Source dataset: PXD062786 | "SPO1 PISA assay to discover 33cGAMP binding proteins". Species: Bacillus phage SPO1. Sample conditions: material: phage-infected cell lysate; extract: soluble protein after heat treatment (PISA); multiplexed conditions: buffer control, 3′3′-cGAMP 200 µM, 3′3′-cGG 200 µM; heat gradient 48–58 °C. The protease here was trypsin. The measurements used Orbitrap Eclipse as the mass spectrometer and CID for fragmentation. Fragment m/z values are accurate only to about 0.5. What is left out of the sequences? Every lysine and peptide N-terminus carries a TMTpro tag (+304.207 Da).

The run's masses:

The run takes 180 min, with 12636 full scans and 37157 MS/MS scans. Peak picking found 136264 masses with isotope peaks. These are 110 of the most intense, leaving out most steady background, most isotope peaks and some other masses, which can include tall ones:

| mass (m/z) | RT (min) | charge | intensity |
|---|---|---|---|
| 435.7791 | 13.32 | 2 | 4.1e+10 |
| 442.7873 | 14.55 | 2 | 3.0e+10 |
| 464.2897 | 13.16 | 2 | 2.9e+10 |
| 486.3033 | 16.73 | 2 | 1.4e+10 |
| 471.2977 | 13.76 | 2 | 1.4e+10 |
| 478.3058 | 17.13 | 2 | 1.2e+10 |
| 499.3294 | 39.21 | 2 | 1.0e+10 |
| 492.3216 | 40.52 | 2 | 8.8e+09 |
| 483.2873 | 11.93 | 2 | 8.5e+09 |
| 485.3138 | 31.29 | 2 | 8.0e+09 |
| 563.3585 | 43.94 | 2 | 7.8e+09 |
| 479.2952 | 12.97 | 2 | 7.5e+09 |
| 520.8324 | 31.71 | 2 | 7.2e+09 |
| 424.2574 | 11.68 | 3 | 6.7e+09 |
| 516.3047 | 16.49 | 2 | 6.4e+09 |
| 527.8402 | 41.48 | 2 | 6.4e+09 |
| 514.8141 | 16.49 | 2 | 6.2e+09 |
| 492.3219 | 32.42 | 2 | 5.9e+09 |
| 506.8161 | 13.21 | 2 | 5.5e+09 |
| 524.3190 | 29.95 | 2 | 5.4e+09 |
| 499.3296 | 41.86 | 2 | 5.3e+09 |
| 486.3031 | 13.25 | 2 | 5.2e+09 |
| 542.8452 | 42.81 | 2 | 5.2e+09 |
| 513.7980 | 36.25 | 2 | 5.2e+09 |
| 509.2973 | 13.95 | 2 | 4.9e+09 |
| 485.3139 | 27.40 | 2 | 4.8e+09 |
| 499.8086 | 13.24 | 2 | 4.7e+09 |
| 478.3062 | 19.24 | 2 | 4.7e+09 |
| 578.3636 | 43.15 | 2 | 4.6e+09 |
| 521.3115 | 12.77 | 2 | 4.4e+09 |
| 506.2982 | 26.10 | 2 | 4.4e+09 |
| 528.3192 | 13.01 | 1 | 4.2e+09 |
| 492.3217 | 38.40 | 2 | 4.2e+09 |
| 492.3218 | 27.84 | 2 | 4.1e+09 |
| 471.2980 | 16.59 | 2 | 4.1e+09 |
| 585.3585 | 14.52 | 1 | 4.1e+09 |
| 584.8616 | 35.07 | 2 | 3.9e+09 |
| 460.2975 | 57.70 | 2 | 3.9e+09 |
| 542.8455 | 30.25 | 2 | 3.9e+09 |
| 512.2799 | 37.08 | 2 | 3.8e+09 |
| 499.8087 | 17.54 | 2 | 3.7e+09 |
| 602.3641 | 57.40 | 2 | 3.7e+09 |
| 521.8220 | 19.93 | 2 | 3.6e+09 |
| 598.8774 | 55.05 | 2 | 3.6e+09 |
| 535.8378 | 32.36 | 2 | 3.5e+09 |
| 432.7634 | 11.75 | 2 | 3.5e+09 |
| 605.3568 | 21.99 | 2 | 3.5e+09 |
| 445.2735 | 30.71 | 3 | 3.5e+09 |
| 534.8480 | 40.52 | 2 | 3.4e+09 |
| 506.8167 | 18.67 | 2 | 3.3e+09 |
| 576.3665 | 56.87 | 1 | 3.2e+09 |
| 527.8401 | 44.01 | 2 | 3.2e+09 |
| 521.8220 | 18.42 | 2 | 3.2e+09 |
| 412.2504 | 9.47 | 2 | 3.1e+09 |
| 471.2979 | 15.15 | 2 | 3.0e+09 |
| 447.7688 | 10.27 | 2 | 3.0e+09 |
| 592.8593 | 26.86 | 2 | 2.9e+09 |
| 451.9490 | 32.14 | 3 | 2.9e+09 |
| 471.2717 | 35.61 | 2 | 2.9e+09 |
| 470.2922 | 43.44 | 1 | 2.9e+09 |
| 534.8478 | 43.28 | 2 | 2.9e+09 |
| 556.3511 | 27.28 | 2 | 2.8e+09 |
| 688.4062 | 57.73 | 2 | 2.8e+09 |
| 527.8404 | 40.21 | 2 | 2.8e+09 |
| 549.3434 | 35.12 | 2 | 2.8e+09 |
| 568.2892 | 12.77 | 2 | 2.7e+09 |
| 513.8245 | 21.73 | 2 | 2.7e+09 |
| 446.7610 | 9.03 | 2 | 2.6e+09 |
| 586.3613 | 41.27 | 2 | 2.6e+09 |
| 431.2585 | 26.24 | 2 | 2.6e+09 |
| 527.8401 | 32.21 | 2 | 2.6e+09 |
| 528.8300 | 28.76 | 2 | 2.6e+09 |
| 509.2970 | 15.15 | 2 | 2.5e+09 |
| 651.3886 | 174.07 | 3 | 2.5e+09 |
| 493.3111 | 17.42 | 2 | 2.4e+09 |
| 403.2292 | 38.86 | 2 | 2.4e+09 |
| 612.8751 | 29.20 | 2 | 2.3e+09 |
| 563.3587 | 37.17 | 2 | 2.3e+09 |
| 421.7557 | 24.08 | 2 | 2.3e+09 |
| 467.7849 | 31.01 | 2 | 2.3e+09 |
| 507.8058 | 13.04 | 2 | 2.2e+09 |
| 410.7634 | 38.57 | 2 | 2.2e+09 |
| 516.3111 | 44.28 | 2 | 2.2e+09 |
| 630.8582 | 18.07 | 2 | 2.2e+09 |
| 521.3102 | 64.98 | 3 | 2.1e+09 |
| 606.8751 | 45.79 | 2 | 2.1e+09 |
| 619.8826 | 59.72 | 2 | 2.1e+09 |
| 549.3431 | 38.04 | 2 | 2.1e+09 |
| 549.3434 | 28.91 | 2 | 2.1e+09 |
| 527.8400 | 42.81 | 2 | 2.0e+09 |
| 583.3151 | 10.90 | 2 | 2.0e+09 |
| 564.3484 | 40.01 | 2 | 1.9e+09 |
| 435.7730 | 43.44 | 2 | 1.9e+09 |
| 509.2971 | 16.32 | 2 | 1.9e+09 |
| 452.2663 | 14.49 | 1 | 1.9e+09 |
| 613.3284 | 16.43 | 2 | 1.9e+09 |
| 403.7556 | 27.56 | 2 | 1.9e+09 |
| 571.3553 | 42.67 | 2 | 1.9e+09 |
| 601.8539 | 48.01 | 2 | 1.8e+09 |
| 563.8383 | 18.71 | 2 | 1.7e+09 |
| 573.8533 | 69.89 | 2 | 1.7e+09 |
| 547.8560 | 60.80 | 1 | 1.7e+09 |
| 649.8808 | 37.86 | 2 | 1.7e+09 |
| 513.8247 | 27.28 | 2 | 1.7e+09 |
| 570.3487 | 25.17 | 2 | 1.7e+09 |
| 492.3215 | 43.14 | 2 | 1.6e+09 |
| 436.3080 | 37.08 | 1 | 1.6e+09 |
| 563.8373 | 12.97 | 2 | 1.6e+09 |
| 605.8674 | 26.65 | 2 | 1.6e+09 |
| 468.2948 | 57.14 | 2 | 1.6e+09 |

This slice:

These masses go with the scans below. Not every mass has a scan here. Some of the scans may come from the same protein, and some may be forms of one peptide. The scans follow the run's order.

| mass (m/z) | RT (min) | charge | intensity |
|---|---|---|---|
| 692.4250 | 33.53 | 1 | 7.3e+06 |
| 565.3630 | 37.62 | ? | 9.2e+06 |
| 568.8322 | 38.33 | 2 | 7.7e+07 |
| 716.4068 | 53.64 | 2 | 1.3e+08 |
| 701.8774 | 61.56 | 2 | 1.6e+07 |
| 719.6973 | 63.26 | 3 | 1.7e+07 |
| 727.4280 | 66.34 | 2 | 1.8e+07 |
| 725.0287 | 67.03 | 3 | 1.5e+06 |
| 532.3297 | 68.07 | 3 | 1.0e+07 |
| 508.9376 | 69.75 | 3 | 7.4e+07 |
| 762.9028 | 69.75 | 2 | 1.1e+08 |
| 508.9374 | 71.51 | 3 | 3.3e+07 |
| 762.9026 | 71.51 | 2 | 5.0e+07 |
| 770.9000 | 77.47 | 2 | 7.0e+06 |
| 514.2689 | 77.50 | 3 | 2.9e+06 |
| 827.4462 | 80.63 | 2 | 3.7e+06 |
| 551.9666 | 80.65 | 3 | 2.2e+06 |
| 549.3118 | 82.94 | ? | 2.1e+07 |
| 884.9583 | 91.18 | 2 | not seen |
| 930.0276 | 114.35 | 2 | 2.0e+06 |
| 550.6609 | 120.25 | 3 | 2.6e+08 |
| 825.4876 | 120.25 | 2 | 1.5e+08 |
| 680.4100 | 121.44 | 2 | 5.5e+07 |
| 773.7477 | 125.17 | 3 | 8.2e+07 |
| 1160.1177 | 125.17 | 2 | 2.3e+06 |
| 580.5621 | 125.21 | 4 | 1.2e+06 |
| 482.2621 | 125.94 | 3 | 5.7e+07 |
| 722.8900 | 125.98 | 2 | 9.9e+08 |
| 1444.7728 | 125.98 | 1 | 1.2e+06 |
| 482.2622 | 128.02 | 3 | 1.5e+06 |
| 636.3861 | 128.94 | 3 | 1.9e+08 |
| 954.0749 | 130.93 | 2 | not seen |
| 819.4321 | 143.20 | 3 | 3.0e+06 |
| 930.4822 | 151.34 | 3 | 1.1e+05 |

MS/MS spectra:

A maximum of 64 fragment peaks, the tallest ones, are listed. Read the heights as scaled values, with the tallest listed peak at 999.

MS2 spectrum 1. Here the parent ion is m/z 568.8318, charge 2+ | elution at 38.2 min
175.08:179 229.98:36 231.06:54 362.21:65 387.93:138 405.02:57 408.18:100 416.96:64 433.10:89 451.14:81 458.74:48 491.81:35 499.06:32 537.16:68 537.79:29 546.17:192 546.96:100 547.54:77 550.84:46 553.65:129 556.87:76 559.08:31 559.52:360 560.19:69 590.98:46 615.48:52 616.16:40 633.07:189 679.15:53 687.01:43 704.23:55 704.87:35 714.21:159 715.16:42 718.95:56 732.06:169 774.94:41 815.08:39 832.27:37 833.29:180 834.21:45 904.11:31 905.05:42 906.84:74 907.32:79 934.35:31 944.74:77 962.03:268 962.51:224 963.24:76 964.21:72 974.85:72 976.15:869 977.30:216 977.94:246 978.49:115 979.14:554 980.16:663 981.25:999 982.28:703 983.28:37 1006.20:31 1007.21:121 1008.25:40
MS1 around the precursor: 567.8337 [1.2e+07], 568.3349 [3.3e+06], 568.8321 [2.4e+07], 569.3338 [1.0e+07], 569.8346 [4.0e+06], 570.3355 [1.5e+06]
Assigned peaks:
* 175.08 = y1
* 362.21 = b1
* 387.93 = y3-NH3 or y7++
* 433.10 = b2
* 546.17 = b3
* 559.52 = precursor-H2O++
* 633.07 = b4
* 714.21 = b5-H2O
* 715.16 = b5-H2O M+1
* 732.06 = b5
* 833.29 = b6
* 834.21 = b6 M+1
* 934.35 = a7
* 962.51 = b7
Proposed sequence: GAISVTER - 0.99

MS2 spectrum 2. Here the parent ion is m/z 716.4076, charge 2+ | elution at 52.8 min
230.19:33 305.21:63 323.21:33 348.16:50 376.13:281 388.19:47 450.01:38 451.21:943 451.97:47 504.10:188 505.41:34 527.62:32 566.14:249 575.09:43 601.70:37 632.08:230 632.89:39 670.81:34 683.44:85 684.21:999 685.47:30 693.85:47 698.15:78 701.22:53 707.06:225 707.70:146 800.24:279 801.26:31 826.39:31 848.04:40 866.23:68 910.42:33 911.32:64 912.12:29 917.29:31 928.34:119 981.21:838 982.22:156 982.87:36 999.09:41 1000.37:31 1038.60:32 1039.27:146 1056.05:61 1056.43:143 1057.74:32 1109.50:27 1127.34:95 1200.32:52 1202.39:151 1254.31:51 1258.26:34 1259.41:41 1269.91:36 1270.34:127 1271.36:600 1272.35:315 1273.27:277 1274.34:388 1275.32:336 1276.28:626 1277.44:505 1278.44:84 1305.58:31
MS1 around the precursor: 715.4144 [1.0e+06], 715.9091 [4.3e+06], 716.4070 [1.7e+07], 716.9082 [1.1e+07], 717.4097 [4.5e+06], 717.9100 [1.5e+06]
Assigned peaks:
* 348.16 = a1
* 376.13 = b1
* 451.21 = y1
* 504.10 = b2
* 566.14 = y2
* 632.08 = b3
* 632.89 = b3 M+1
* 701.22 = b4-H2O
* 707.06 = precursor-H2O++
* 800.24 = y4
* 801.26 = y4 M+1
* 866.23 = b5
* 910.42 = y5-H2O
* 911.32 = y5-NH3
* 912.12 = y5-NH3 M+1
* 928.34 = y5
* 981.21 = b6
* 982.22 = b6 M+1
* 1039.27 = y6-NH3
* 1056.43 = y6
Proposed sequence: AQQSFDK - 0.95

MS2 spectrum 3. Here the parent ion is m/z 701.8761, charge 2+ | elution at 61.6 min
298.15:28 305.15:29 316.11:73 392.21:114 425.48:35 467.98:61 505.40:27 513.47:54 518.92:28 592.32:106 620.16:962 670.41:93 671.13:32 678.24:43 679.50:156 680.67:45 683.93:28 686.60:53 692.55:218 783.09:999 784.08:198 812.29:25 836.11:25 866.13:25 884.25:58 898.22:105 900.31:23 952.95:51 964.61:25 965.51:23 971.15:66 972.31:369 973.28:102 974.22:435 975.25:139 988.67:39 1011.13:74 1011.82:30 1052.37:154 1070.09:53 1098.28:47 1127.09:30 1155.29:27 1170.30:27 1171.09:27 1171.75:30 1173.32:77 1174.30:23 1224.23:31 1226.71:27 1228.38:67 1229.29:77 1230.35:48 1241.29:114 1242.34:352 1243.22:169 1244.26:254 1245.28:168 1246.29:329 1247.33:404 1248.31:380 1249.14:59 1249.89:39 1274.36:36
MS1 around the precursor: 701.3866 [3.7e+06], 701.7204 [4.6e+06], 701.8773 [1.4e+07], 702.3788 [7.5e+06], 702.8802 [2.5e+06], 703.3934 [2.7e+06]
Assigned peaks:
* 316.11 = y3-NH3
* 392.21 = b1 or y7++
* 592.32 = a3
* 620.16 = y6 or b3
* 692.55 = precursor-H2O++
* 783.09 = y7
* 784.08 = y7 M+1
* 866.13 = b5-H2O
* 884.25 = b5
* 898.22 = y8
* 971.15 = b6
* 1052.37 = b7-H2O
* 1228.38 = b9
Proposed sequence: SIDYTSVGTR - 0.99

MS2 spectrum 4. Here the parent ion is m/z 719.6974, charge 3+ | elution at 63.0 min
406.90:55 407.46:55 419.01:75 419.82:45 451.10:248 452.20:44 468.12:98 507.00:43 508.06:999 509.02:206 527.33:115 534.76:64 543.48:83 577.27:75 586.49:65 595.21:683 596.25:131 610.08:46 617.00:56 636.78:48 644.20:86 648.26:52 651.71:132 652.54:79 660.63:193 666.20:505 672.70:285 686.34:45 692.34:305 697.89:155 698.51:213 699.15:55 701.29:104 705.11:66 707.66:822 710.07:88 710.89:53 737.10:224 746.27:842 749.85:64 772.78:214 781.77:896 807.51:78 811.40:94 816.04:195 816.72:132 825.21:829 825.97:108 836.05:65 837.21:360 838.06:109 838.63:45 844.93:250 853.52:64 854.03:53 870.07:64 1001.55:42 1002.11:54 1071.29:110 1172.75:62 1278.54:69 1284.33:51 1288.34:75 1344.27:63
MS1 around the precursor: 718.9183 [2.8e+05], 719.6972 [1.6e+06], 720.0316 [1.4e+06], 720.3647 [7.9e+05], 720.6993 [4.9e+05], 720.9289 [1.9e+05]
Assigned peaks:
* 451.10 = y1
* 452.20 = y1 M+1
* 468.12 = b1
* 508.06 = y2
* 509.02 = y2 M+1
* 543.48 = y8++
* 595.21 = y3
* 617.00 = y9++
* 644.20 = b8++
* 648.26 = y4-H2O
* 651.71 = y10-H2O++
* 660.63 = y10++
* 666.20 = y4
* 672.70 = b9++
* 737.10 = b10-H2O++
* 746.27 = b10++
* 781.77 = b11++ or y12++
* 825.21 = b12++
* 837.21 = b4
* 838.06 = b4 M+1
* 844.93 = b13-H2O++ or y13++
* 1071.29 = b6
* 1344.27 = b9
Proposed sequence: YQQISM(ox)TDGM(ox)ASGK - 0.99

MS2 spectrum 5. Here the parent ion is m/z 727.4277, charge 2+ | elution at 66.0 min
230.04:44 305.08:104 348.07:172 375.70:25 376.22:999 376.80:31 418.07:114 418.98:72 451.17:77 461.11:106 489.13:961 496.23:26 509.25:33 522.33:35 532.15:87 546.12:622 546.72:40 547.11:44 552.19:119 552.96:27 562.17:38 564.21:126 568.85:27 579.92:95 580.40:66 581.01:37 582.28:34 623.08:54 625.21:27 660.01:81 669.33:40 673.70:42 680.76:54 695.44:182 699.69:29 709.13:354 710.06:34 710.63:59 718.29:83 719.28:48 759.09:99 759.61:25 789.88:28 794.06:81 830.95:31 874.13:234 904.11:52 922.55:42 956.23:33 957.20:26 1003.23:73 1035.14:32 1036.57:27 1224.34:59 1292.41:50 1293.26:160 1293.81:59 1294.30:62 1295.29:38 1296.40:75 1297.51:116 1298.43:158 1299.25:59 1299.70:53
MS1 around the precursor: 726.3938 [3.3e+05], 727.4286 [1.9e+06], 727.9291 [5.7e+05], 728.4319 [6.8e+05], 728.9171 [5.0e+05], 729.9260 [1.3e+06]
Assigned peaks:
* 451.17 = y1
* 532.15 = b2
* 562.17 = y2-H2O
* 579.92 = y2
* 660.01 = b3
* 718.29 = precursor-H2O++
* 759.09 = b4
* 794.06 = y4
* 874.13 = b5
* 904.11 = y5-H2O
* 1003.23 = b6
Proposed sequence: NIQVDEK - 0.90

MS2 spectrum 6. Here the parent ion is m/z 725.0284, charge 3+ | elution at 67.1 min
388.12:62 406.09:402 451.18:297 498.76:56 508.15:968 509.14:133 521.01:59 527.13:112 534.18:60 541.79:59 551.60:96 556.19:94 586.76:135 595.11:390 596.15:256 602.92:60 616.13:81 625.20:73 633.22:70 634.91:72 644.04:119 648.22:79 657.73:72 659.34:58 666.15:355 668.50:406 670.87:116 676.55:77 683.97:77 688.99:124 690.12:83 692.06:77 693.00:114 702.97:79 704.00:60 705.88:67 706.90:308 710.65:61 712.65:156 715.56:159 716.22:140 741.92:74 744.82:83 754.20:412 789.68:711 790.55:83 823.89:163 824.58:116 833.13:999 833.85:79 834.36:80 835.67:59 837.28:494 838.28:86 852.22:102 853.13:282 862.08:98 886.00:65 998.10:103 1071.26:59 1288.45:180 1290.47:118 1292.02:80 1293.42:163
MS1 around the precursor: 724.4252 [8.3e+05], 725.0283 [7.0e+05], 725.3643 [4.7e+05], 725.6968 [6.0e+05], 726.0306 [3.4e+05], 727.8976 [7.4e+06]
Against scan 4, the neutral mass is about 15.99 Da heavier. The peaks in common include that scan's b4, b6, b8++, y1, y2, y3 and y4. Shifted by that mass, divided by the ion's charge: scan 4's b10++ to 754.20, b12++ to 833.13, y8++ to 551.60, y9++ to 625.20, y10++ to 668.50.
Assigned peaks:
* 451.18 = y1
* 508.15 = y2
* 509.14 = y2 M+1
* 551.60 = y8++
* 586.76 = b7++
* 595.11 = y3
* 616.13 = y9-H2O++
* 625.20 = y9++
* 644.04 = b8++
* 648.22 = y4-H2O
* 666.15 = y4
* 668.50 = y10++
* 716.22 = y11-H2O++
* 754.20 = b10++
* 789.68 = b11++ or y12++
* 833.13 = b12++
* 837.28 = b4
* 838.28 = b4 M+1
* 862.08 = b13++
* 1071.26 = b6
Proposed sequence: YQQISM(ox)TDGM(diox)ASGK - 0.75

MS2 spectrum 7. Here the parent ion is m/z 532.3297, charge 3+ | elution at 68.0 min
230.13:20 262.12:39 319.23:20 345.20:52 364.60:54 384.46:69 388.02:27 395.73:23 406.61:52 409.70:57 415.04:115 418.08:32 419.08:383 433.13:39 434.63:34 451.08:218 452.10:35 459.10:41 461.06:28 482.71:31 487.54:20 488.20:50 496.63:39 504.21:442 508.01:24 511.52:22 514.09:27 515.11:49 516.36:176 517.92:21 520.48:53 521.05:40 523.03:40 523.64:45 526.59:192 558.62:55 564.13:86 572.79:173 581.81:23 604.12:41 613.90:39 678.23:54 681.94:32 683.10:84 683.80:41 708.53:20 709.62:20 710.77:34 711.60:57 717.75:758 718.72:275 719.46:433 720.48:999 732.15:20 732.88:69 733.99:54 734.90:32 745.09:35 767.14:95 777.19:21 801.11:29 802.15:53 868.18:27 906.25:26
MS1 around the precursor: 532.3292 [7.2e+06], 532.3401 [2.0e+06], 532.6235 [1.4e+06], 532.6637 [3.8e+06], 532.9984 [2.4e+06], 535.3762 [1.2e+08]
Assigned peaks:
* 451.08 = y1
* 452.10 = y1 M+1
* 461.06 = b1
* 516.36 = b6++
* 526.59 = precursor-H2O+++
* 564.13 = y2
* 572.79 = b7++
* 678.23 = y3
* 906.25 = y5
Proposed sequence: RVEEVNIK - 0.99

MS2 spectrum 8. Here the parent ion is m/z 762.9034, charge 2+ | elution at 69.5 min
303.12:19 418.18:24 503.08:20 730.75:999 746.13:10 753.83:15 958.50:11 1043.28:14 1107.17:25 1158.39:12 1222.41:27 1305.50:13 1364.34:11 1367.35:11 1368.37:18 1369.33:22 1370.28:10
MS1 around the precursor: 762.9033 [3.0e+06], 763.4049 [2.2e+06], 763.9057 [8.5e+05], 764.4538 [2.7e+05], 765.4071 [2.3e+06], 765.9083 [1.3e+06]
Assigned peaks:
* 418.18 = b1
* 503.08 = y4
* 1107.17 = y9
* 1222.41 = b8
Proposed sequence: ISQLM(ox)EAEQR - 0.90

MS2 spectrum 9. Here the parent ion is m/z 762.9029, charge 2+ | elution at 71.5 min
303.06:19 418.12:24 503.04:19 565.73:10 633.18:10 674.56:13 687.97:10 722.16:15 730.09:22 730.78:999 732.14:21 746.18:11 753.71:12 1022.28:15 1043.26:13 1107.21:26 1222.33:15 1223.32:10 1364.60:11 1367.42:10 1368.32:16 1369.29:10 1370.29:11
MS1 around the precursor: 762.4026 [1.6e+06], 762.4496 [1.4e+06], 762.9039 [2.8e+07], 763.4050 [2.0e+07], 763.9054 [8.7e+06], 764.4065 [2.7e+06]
The same precursor as scan 8, but 2 min later. Shared peaks include scan 8's b1, y4 and y9.
Assigned peaks:
* 303.06 = y2
* 418.12 = b1
* 503.04 = y4
* 1107.21 = y9
Proposed sequence: ISQLM(ox)EAEQR - 0.90

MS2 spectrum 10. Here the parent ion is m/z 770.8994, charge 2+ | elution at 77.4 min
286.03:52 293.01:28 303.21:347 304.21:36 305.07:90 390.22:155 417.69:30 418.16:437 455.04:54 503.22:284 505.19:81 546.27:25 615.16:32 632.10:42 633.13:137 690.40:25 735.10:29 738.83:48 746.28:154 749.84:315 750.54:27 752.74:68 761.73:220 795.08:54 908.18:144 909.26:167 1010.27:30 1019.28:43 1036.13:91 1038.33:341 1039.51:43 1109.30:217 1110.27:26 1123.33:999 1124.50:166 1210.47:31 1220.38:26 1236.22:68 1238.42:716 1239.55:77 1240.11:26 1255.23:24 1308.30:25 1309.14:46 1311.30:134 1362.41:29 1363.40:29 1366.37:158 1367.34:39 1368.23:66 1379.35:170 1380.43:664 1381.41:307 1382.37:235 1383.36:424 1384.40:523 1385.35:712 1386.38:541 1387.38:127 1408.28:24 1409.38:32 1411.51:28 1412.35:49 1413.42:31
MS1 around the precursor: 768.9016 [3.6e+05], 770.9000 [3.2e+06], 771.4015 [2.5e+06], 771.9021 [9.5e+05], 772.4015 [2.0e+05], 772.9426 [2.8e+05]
Against scan 8, this peptide measures about 15.99 Da heavier. The peaks in common include scan 8's b1 and y4. Moved by the same mass: scan 8's b8 to 1238.42, y9 to 1123.33.
Assigned peaks:
* 286.03 = y2-NH3
* 303.21 = y2
* 390.22 = a1
* 418.16 = b1
* 503.22 = y4
* 505.19 = b2
* 632.10 = y5
* 633.13 = b3
* 746.28 = b4
* 761.73 = precursor-H2O++
* 795.08 = y6
* 908.18 = y7
* 909.26 = b5
* 1010.27 = a6
* 1019.28 = y8-NH3
* 1036.13 = y8
* 1038.33 = b6
* 1039.51 = b6 M+1
* 1109.30 = b7
* 1110.27 = b7 M+1
* 1123.33 = y9
* 1124.50 = y9 M+1
* 1210.47 = a8
* 1220.38 = b8-H2O
* 1238.42 = b8
* 1239.55 = b8 M+1
* 1366.37 = b9
* 1367.34 = b9 M+1
Proposed sequence: ISQLM(diox)EAEQR - 0.90

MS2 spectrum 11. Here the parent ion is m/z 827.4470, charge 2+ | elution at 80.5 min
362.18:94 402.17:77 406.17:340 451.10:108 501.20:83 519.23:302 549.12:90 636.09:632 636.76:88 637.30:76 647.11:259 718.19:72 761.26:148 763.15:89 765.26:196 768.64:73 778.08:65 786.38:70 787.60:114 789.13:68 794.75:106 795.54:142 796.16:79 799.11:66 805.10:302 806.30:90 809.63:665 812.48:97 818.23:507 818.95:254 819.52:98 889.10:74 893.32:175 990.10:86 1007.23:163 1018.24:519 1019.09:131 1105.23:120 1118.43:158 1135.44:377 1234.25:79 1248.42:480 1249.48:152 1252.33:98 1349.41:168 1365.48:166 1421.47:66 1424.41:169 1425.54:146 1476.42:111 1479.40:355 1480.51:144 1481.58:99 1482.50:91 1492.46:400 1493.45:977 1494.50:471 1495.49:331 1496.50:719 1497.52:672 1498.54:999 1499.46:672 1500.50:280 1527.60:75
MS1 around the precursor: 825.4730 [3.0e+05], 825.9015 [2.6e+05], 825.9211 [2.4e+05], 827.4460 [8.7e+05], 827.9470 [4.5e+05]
Assigned peaks:
* 402.17 = y3
* 406.17 = b1
* 501.20 = b2-H2O
* 519.23 = b2
* 549.12 = y4
* 636.09 = y5
* 647.11 = b3
* 761.26 = b4
* 765.26 = y6
* 818.23 = precursor-H2O++
* 893.32 = y7
* 1007.23 = y8
* 1018.24 = b6
* 1019.09 = b6 M+1
* 1105.23 = b7
* 1118.43 = y9-NH3
* 1135.44 = y9
* 1234.25 = b8-H2O
* 1248.42 = y10
* 1249.48 = y10 M+1
* 1252.33 = b8
* 1365.48 = b9
* 1479.40 = b10
* 1480.51 = b10 M+1
Proposed sequence: TIQNQESFLNR - 0.99

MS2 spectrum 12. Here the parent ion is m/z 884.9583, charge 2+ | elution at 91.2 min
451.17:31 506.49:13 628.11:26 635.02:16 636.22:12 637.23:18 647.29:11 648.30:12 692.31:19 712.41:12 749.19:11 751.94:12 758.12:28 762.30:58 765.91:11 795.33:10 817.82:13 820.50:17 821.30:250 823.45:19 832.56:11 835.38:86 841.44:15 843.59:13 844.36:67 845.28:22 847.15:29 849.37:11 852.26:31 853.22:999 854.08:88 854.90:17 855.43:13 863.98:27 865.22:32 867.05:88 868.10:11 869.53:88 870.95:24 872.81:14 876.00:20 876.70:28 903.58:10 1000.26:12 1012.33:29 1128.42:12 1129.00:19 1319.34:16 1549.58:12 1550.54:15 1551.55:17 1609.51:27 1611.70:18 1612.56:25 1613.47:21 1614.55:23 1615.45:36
Assigned peaks: no ion series assigned
Proposed sequence: no confident match

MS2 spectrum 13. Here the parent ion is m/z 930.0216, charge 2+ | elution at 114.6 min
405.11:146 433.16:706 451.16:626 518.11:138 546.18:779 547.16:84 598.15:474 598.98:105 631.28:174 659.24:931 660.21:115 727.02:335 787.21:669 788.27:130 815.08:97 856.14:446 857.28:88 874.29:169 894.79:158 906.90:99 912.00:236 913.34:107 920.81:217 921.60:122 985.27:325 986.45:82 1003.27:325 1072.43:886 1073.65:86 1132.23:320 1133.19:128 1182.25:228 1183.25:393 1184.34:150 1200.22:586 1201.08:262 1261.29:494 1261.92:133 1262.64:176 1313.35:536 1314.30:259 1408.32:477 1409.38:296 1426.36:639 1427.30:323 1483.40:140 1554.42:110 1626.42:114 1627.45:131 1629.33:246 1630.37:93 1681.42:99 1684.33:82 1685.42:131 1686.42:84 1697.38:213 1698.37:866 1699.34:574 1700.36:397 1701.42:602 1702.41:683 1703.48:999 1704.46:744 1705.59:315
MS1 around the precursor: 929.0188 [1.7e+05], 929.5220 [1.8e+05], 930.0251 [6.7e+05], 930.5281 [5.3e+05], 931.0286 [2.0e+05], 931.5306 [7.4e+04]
Assigned peaks:
* 405.11 = a1
* 433.16 = b1 or y1-H2O
* 451.16 = y1
* 518.11 = a2
* 546.18 = b2
* 547.16 = b2 M+1
* 598.15 = y2
* 598.98 = y2 M+1
* 631.28 = a3
* 659.24 = b3
* 660.21 = b3 M+1
* 727.02 = y3
* 787.21 = b4
* 788.27 = b4 M+1
* 856.14 = y4
* 874.29 = b5
* 920.81 = precursor-H2O++
* 985.27 = y5
* 986.45 = y5 M+1
* 1003.27 = b6
* 1072.43 = y6
* 1132.23 = b7
* 1133.19 = b7 M+1
* 1182.25 = y7-H2O
* 1200.22 = y7
* 1201.08 = y7 M+1
* 1261.29 = b8
* 1313.35 = y8
* 1314.30 = y8 M+1
* 1408.32 = b9
* 1409.38 = b9 M+1
* 1426.36 = y9
* 1427.30 = y9 M+1
Proposed sequence: QLIQSEEEFK - 0.99

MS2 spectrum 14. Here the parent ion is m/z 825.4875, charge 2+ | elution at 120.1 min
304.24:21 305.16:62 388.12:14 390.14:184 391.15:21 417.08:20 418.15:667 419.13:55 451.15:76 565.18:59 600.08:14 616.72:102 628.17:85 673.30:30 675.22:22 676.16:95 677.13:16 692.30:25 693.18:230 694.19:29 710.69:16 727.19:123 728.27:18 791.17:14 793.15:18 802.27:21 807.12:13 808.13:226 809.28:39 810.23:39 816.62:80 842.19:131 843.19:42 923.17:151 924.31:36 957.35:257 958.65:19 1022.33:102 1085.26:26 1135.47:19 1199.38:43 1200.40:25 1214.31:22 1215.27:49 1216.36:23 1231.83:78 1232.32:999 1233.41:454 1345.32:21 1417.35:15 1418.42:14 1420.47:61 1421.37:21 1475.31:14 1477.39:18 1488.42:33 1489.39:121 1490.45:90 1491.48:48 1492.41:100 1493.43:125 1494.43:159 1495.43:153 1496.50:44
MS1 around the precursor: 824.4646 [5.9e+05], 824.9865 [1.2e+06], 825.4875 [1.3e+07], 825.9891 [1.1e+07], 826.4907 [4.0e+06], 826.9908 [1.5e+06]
Assigned peaks:
* 390.14 = a1
* 418.15 = b1
* 419.13 = b1 M+1
* 451.15 = y1
* 565.18 = y2
* 616.72 = y8++
* 628.17 = b3
* 675.22 = y3-H2O
* 676.16 = y3-NH3
* 677.13 = y3-NH3 M+1
* 693.18 = y3
* 694.19 = y3 M+1
* 727.19 = b4
* 728.27 = b4 M+1
* 808.13 = y4
* 809.28 = y4 M+1
* 842.19 = b5
* 843.19 = b5 M+1
* 923.17 = y5
* 924.31 = y5 M+1
* 957.35 = b6
* 1022.33 = y6
* 1085.26 = b7
* 1199.38 = b8
* 1200.40 = b8 M+1
* 1214.31 = y8-H2O
* 1215.27 = y8-NH3
* 1216.36 = y8-NH3 M+1
* 1232.32 = y8
* 1233.41 = y8 M+1
Proposed sequence: LPLVDDQNK - 0.99

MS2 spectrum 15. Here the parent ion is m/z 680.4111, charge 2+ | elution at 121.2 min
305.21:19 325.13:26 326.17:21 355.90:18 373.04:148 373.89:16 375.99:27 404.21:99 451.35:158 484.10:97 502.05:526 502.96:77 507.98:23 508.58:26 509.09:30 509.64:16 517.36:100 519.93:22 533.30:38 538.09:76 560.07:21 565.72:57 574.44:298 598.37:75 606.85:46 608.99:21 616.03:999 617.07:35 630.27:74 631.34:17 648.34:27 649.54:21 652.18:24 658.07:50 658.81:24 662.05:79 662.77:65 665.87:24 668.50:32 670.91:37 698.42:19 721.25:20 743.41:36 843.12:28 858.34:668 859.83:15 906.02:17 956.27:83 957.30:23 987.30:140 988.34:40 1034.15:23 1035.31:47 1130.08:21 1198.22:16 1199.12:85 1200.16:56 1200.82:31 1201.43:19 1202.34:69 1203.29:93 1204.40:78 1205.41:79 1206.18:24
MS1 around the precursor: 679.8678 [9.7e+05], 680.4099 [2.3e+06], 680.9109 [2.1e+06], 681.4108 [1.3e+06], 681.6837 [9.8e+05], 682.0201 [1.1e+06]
Assigned peaks:
* 373.04 = y3
* 373.89 = y3 M+1
* 375.99 = a1
* 404.21 = b1
* 484.10 = y4-H2O
* 502.05 = y4
* 502.96 = y4 M+1
* 517.36 = b2
* 630.27 = b3
* 631.34 = b3 M+1
* 743.41 = b4
* 858.34 = b5
* 956.27 = y8
* 957.30 = y8 M+1
* 987.30 = b6
* 988.34 = b6 M+1
Proposed sequence: VLILDEPTR - 0.99

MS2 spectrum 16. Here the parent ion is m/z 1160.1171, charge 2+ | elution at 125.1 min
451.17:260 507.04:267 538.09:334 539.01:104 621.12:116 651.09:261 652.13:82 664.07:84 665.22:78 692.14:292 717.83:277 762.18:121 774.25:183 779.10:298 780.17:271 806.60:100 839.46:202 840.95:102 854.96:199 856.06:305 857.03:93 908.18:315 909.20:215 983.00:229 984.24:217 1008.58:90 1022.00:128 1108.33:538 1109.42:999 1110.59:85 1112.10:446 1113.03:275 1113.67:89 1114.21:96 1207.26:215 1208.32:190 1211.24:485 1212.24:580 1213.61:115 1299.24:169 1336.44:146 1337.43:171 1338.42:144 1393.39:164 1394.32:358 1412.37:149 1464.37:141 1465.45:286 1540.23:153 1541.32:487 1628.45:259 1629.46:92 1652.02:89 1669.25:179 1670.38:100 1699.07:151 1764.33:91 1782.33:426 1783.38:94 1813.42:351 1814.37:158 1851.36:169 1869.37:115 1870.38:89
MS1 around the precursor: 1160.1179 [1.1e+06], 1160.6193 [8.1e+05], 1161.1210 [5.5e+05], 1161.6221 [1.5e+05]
Assigned peaks:
* 451.17 = y1
* 507.04 = b2
* 538.09 = y2
* 539.01 = y2 M+1
* 621.12 = b3
* 651.09 = y3
* 652.13 = y3 M+1
* 664.07 = a4
* 692.14 = b4
* 762.18 = y4-NH3
* 779.10 = y4
* 854.96 = b5
* 908.18 = y5
* 909.20 = y5 M+1
* 983.00 = b6
* 1108.33 = y7
* 1112.10 = b7
* 1113.03 = b7 M+1
* 1207.26 = y8
* 1208.32 = y8 M+1
* 1211.24 = b8
* 1336.44 = y9
* 1393.39 = b10-H2O
* 1394.32 = b10-NH3
* 1464.37 = y10
Proposed sequence: SDNAYQEVSLEQLSK - 0.99

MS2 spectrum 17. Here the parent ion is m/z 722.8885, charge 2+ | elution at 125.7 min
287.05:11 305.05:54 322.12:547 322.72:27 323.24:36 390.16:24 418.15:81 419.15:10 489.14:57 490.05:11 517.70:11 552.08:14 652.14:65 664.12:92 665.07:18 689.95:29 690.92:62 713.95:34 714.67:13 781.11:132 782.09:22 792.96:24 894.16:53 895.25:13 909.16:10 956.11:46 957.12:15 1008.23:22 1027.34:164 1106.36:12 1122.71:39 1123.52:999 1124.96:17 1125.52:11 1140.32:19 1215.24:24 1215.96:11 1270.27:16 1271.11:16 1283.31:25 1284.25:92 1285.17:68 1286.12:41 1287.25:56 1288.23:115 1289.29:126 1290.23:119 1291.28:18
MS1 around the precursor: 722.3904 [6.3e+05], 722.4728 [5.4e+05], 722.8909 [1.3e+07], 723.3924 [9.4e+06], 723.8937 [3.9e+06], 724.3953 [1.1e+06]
Assigned peaks:
* 305.05 = y2-NH3
* 322.12 = y2
* 390.16 = a1
* 418.15 = b1
* 489.14 = b2
* 490.05 = b2 M+1
* 652.14 = b3
* 664.12 = y5
* 665.07 = y5 M+1
* 781.11 = b4
* 782.09 = b4 M+1
* 894.16 = b5
* 895.25 = b5 M+1
* 956.11 = y7
* 957.12 = y7 M+1
* 1008.23 = b6
* 1027.34 = y8
* 1123.52 = b7
Proposed sequence: LAYEINDFR - 0.99

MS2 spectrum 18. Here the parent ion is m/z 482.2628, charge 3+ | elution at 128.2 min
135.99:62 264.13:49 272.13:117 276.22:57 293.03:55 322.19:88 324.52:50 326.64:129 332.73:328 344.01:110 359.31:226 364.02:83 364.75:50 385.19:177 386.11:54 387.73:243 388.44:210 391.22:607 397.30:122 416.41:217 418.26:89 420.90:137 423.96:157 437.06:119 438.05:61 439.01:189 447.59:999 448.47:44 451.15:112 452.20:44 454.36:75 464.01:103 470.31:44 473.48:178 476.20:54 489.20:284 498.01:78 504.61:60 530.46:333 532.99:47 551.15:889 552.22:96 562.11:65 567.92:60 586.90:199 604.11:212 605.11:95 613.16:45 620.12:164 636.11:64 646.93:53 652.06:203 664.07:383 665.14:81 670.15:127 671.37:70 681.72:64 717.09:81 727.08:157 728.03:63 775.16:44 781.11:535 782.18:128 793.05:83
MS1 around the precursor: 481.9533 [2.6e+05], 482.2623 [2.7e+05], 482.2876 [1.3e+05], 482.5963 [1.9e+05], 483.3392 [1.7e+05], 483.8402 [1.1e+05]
Same neutral mass as scan 17, in a different charge state, but 3 min later. Shared peaks include that scan's b1, b2, b3, b4, y2 and y5.
Assigned peaks:
* 135.99 = Y immonium
* 322.19 = y2
* 332.73 = y5++
* 391.22 = b4++
* 397.30 = y6++
* 418.26 = b1
* 437.06 = y3
* 447.59 = b5++
* 476.20 = precursor-H2O+++
* 489.20 = b2
* 504.61 = b6++
* 551.15 = y4
* 552.22 = y4 M+1
* 562.11 = b7++
* 652.06 = b3
* 664.07 = y5
* 665.14 = y5 M+1
* 775.16 = y6-H2O
* 781.11 = b4
* 782.18 = b4 M+1
* 793.05 = y6
Proposed sequence: LAYEINDFR - 0.99

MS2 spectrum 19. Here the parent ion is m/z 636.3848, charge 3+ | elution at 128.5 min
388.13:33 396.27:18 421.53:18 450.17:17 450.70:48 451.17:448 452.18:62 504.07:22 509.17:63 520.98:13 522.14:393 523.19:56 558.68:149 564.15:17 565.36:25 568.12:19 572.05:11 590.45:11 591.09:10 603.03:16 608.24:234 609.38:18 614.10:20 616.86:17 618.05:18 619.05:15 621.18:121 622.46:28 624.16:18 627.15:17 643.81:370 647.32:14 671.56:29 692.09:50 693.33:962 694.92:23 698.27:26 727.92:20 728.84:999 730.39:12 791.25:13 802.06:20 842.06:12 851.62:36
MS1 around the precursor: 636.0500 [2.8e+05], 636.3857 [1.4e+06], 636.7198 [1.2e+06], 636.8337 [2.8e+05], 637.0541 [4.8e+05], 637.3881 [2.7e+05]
Assigned peaks:
* 451.17 = y1
* 452.18 = y1 M+1
* 504.07 = y2-H2O
* 509.17 = b7++
* 522.14 = y2
* 523.19 = y2 M+1
* 558.68 = b8++
* 608.24 = b9++
* 621.18 = y3
* 643.81 = b10++
* 692.09 = y4
* 693.33 = b11++
* 728.84 = b12++
Proposed sequence: VIGQDEAVVAVAK - 0.99

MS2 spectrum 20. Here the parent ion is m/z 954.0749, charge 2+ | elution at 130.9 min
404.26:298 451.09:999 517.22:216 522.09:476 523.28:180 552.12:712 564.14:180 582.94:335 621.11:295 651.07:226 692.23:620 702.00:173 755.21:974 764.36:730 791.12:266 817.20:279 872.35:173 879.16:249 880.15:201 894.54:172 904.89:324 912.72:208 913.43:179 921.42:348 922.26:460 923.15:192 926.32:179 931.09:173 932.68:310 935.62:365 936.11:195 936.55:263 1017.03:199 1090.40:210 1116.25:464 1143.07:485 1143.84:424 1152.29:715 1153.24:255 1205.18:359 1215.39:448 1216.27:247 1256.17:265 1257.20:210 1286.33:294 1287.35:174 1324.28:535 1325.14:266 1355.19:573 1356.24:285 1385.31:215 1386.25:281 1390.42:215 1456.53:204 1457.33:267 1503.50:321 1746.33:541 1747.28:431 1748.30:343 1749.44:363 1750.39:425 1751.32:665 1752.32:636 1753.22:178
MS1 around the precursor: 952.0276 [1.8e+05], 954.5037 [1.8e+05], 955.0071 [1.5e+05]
The same neutral mass as scan 19, at another charge, but 2 min later. Recurring here: scan 19's y1, y2, y3 and y4.
Assigned peaks:
* 451.09 = y1
* 517.22 = b2
* 522.09 = y2
* 523.28 = y2 M+1
* 621.11 = y3
* 692.23 = y4
* 817.20 = b5
* 872.35 = y6-H2O
* 1090.40 = y8
* 1116.25 = b8
* 1215.39 = b9
* 1216.27 = b9 M+1
* 1390.42 = y11
* 1456.53 = b12
* 1503.50 = y12
Proposed sequence: VIGQDEAVVAVAK - 0.99

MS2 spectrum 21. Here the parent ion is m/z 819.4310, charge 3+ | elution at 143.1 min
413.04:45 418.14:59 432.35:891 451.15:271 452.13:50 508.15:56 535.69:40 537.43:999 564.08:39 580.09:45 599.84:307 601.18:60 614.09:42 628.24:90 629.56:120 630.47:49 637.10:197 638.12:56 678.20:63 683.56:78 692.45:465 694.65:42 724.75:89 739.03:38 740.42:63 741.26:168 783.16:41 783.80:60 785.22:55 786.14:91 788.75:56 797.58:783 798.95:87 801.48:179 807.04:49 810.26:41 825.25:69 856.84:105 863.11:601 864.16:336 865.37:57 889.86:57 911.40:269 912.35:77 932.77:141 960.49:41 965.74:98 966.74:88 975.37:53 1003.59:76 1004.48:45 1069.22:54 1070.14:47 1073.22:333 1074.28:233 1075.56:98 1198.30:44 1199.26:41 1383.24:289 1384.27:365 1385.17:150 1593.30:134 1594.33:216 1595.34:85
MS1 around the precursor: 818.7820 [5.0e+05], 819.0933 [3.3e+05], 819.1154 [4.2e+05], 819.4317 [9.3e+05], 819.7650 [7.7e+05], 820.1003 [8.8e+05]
Assigned peaks:
* 418.14 = b1
* 432.35 = y5++
* 451.15 = y1
* 452.13 = y1 M+1
* 580.09 = y2
* 599.84 = b7++
* 601.18 = y8++
* 628.24 = b8++
* 629.56 = y9++
* 637.10 = y3
* 638.12 = y3 M+1
* 678.20 = b3
* 692.45 = b9++
* 741.26 = b10++
* 797.58 = b11++
* 825.25 = b4
* 863.11 = y5
* 864.16 = y5 M+1
* 889.86 = y13++
* 1069.22 = b6
* 1073.22 = y7
* 1074.28 = y7 M+1
* 1198.30 = b7
* 1199.26 = b7 M+1
* 1383.24 = b9
Proposed sequence: IFIM(ox)DEEGQPLPEGEK - 0.99

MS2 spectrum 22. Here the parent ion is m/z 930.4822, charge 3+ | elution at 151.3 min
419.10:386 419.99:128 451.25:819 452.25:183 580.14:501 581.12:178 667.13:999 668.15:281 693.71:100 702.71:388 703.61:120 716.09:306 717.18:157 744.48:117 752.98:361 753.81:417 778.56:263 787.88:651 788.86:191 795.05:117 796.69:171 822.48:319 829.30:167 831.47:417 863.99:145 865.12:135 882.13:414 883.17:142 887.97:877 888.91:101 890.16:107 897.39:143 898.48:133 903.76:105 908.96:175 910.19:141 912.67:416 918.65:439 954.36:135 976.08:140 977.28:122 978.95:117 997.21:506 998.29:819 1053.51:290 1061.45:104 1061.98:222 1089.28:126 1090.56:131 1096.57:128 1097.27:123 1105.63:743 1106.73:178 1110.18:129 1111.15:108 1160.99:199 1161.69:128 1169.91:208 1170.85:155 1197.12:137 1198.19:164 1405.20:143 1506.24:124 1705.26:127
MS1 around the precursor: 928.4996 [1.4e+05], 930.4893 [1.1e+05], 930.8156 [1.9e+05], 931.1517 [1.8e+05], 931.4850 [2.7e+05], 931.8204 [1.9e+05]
Assigned peaks:
* 419.10 = b1
* 419.99 = b1 M+1
* 451.25 = y1
* 452.25 = y1 M+1
* 580.14 = y2
* 581.12 = y2 M+1
* 667.13 = y3
* 668.15 = y3 M+1
* 693.71 = b10-H2O++ or y10++
* 702.71 = b10++
* 716.09 = b4
* 717.18 = b4 M+1
* 753.81 = b11++
* 787.88 = b12-H2O++
* 795.05 = y4
* 796.69 = b12++
* 829.30 = b5
* 831.47 = b13-H2O++
* 882.13 = y5
* 883.17 = y5 M+1
* 887.97 = b14-H2O++
* 954.36 = b15++
* 997.21 = y6
* 998.29 = b16++
* 1061.98 = b17++
* 1089.28 = b7
* 1096.57 = b18-H2O++
* 1105.63 = b18++
* 1110.18 = y7
* 1111.15 = y7 M+1
* 1160.99 = b19-H2O++
* 1169.91 = b19++
Proposed sequence: NPSILM(ox)LDEATSSLDSQSEK - 0.99

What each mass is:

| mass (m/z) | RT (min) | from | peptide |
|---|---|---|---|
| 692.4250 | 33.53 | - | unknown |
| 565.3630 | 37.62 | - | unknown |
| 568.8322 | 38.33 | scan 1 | GAISVTER |
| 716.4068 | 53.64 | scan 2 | AQQSFDK |
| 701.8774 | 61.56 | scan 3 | SIDYTSVGTR |
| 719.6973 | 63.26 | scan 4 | YQQISM(ox)TDGM(ox)ASGK |
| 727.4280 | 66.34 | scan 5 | NIQVDEK |
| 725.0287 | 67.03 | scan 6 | YQQISM(ox)TDGM(diox)ASGK (uncertain) |
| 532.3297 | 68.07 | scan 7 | RVEEVNIK |
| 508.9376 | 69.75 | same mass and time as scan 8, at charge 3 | ISQLM(ox)EAEQR |
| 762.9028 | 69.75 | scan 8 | ISQLM(ox)EAEQR |
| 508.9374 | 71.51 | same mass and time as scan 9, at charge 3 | ISQLM(ox)EAEQR |
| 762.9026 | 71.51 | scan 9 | ISQLM(ox)EAEQR |
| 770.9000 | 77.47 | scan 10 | ISQLM(diox)EAEQR |
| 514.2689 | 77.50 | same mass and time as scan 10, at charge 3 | ISQLM(diox)EAEQR |
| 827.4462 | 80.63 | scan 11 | TIQNQESFLNR |
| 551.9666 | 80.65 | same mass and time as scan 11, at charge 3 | TIQNQESFLNR |
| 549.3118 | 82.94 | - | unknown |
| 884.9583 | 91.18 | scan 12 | unknown |
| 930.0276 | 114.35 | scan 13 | QLIQSEEEFK |
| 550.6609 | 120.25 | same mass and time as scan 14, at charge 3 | LPLVDDQNK |
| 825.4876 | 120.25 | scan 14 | LPLVDDQNK |
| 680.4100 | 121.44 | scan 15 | VLILDEPTR |
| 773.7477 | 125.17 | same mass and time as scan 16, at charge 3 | SDNAYQEVSLEQLSK |
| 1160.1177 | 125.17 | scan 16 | SDNAYQEVSLEQLSK |
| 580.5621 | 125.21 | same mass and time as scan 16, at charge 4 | SDNAYQEVSLEQLSK |
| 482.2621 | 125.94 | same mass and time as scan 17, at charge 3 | LAYEINDFR |
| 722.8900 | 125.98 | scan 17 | LAYEINDFR |
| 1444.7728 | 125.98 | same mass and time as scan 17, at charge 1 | LAYEINDFR |
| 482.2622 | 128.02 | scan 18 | LAYEINDFR |
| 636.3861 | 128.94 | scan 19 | VIGQDEAVVAVAK |
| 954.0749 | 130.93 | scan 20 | VIGQDEAVVAVAK |
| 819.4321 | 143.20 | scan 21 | IFIM(ox)DEEGQPLPEGEK |
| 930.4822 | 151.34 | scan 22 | NPSILM(ox)LDEATSSLDSQSEK |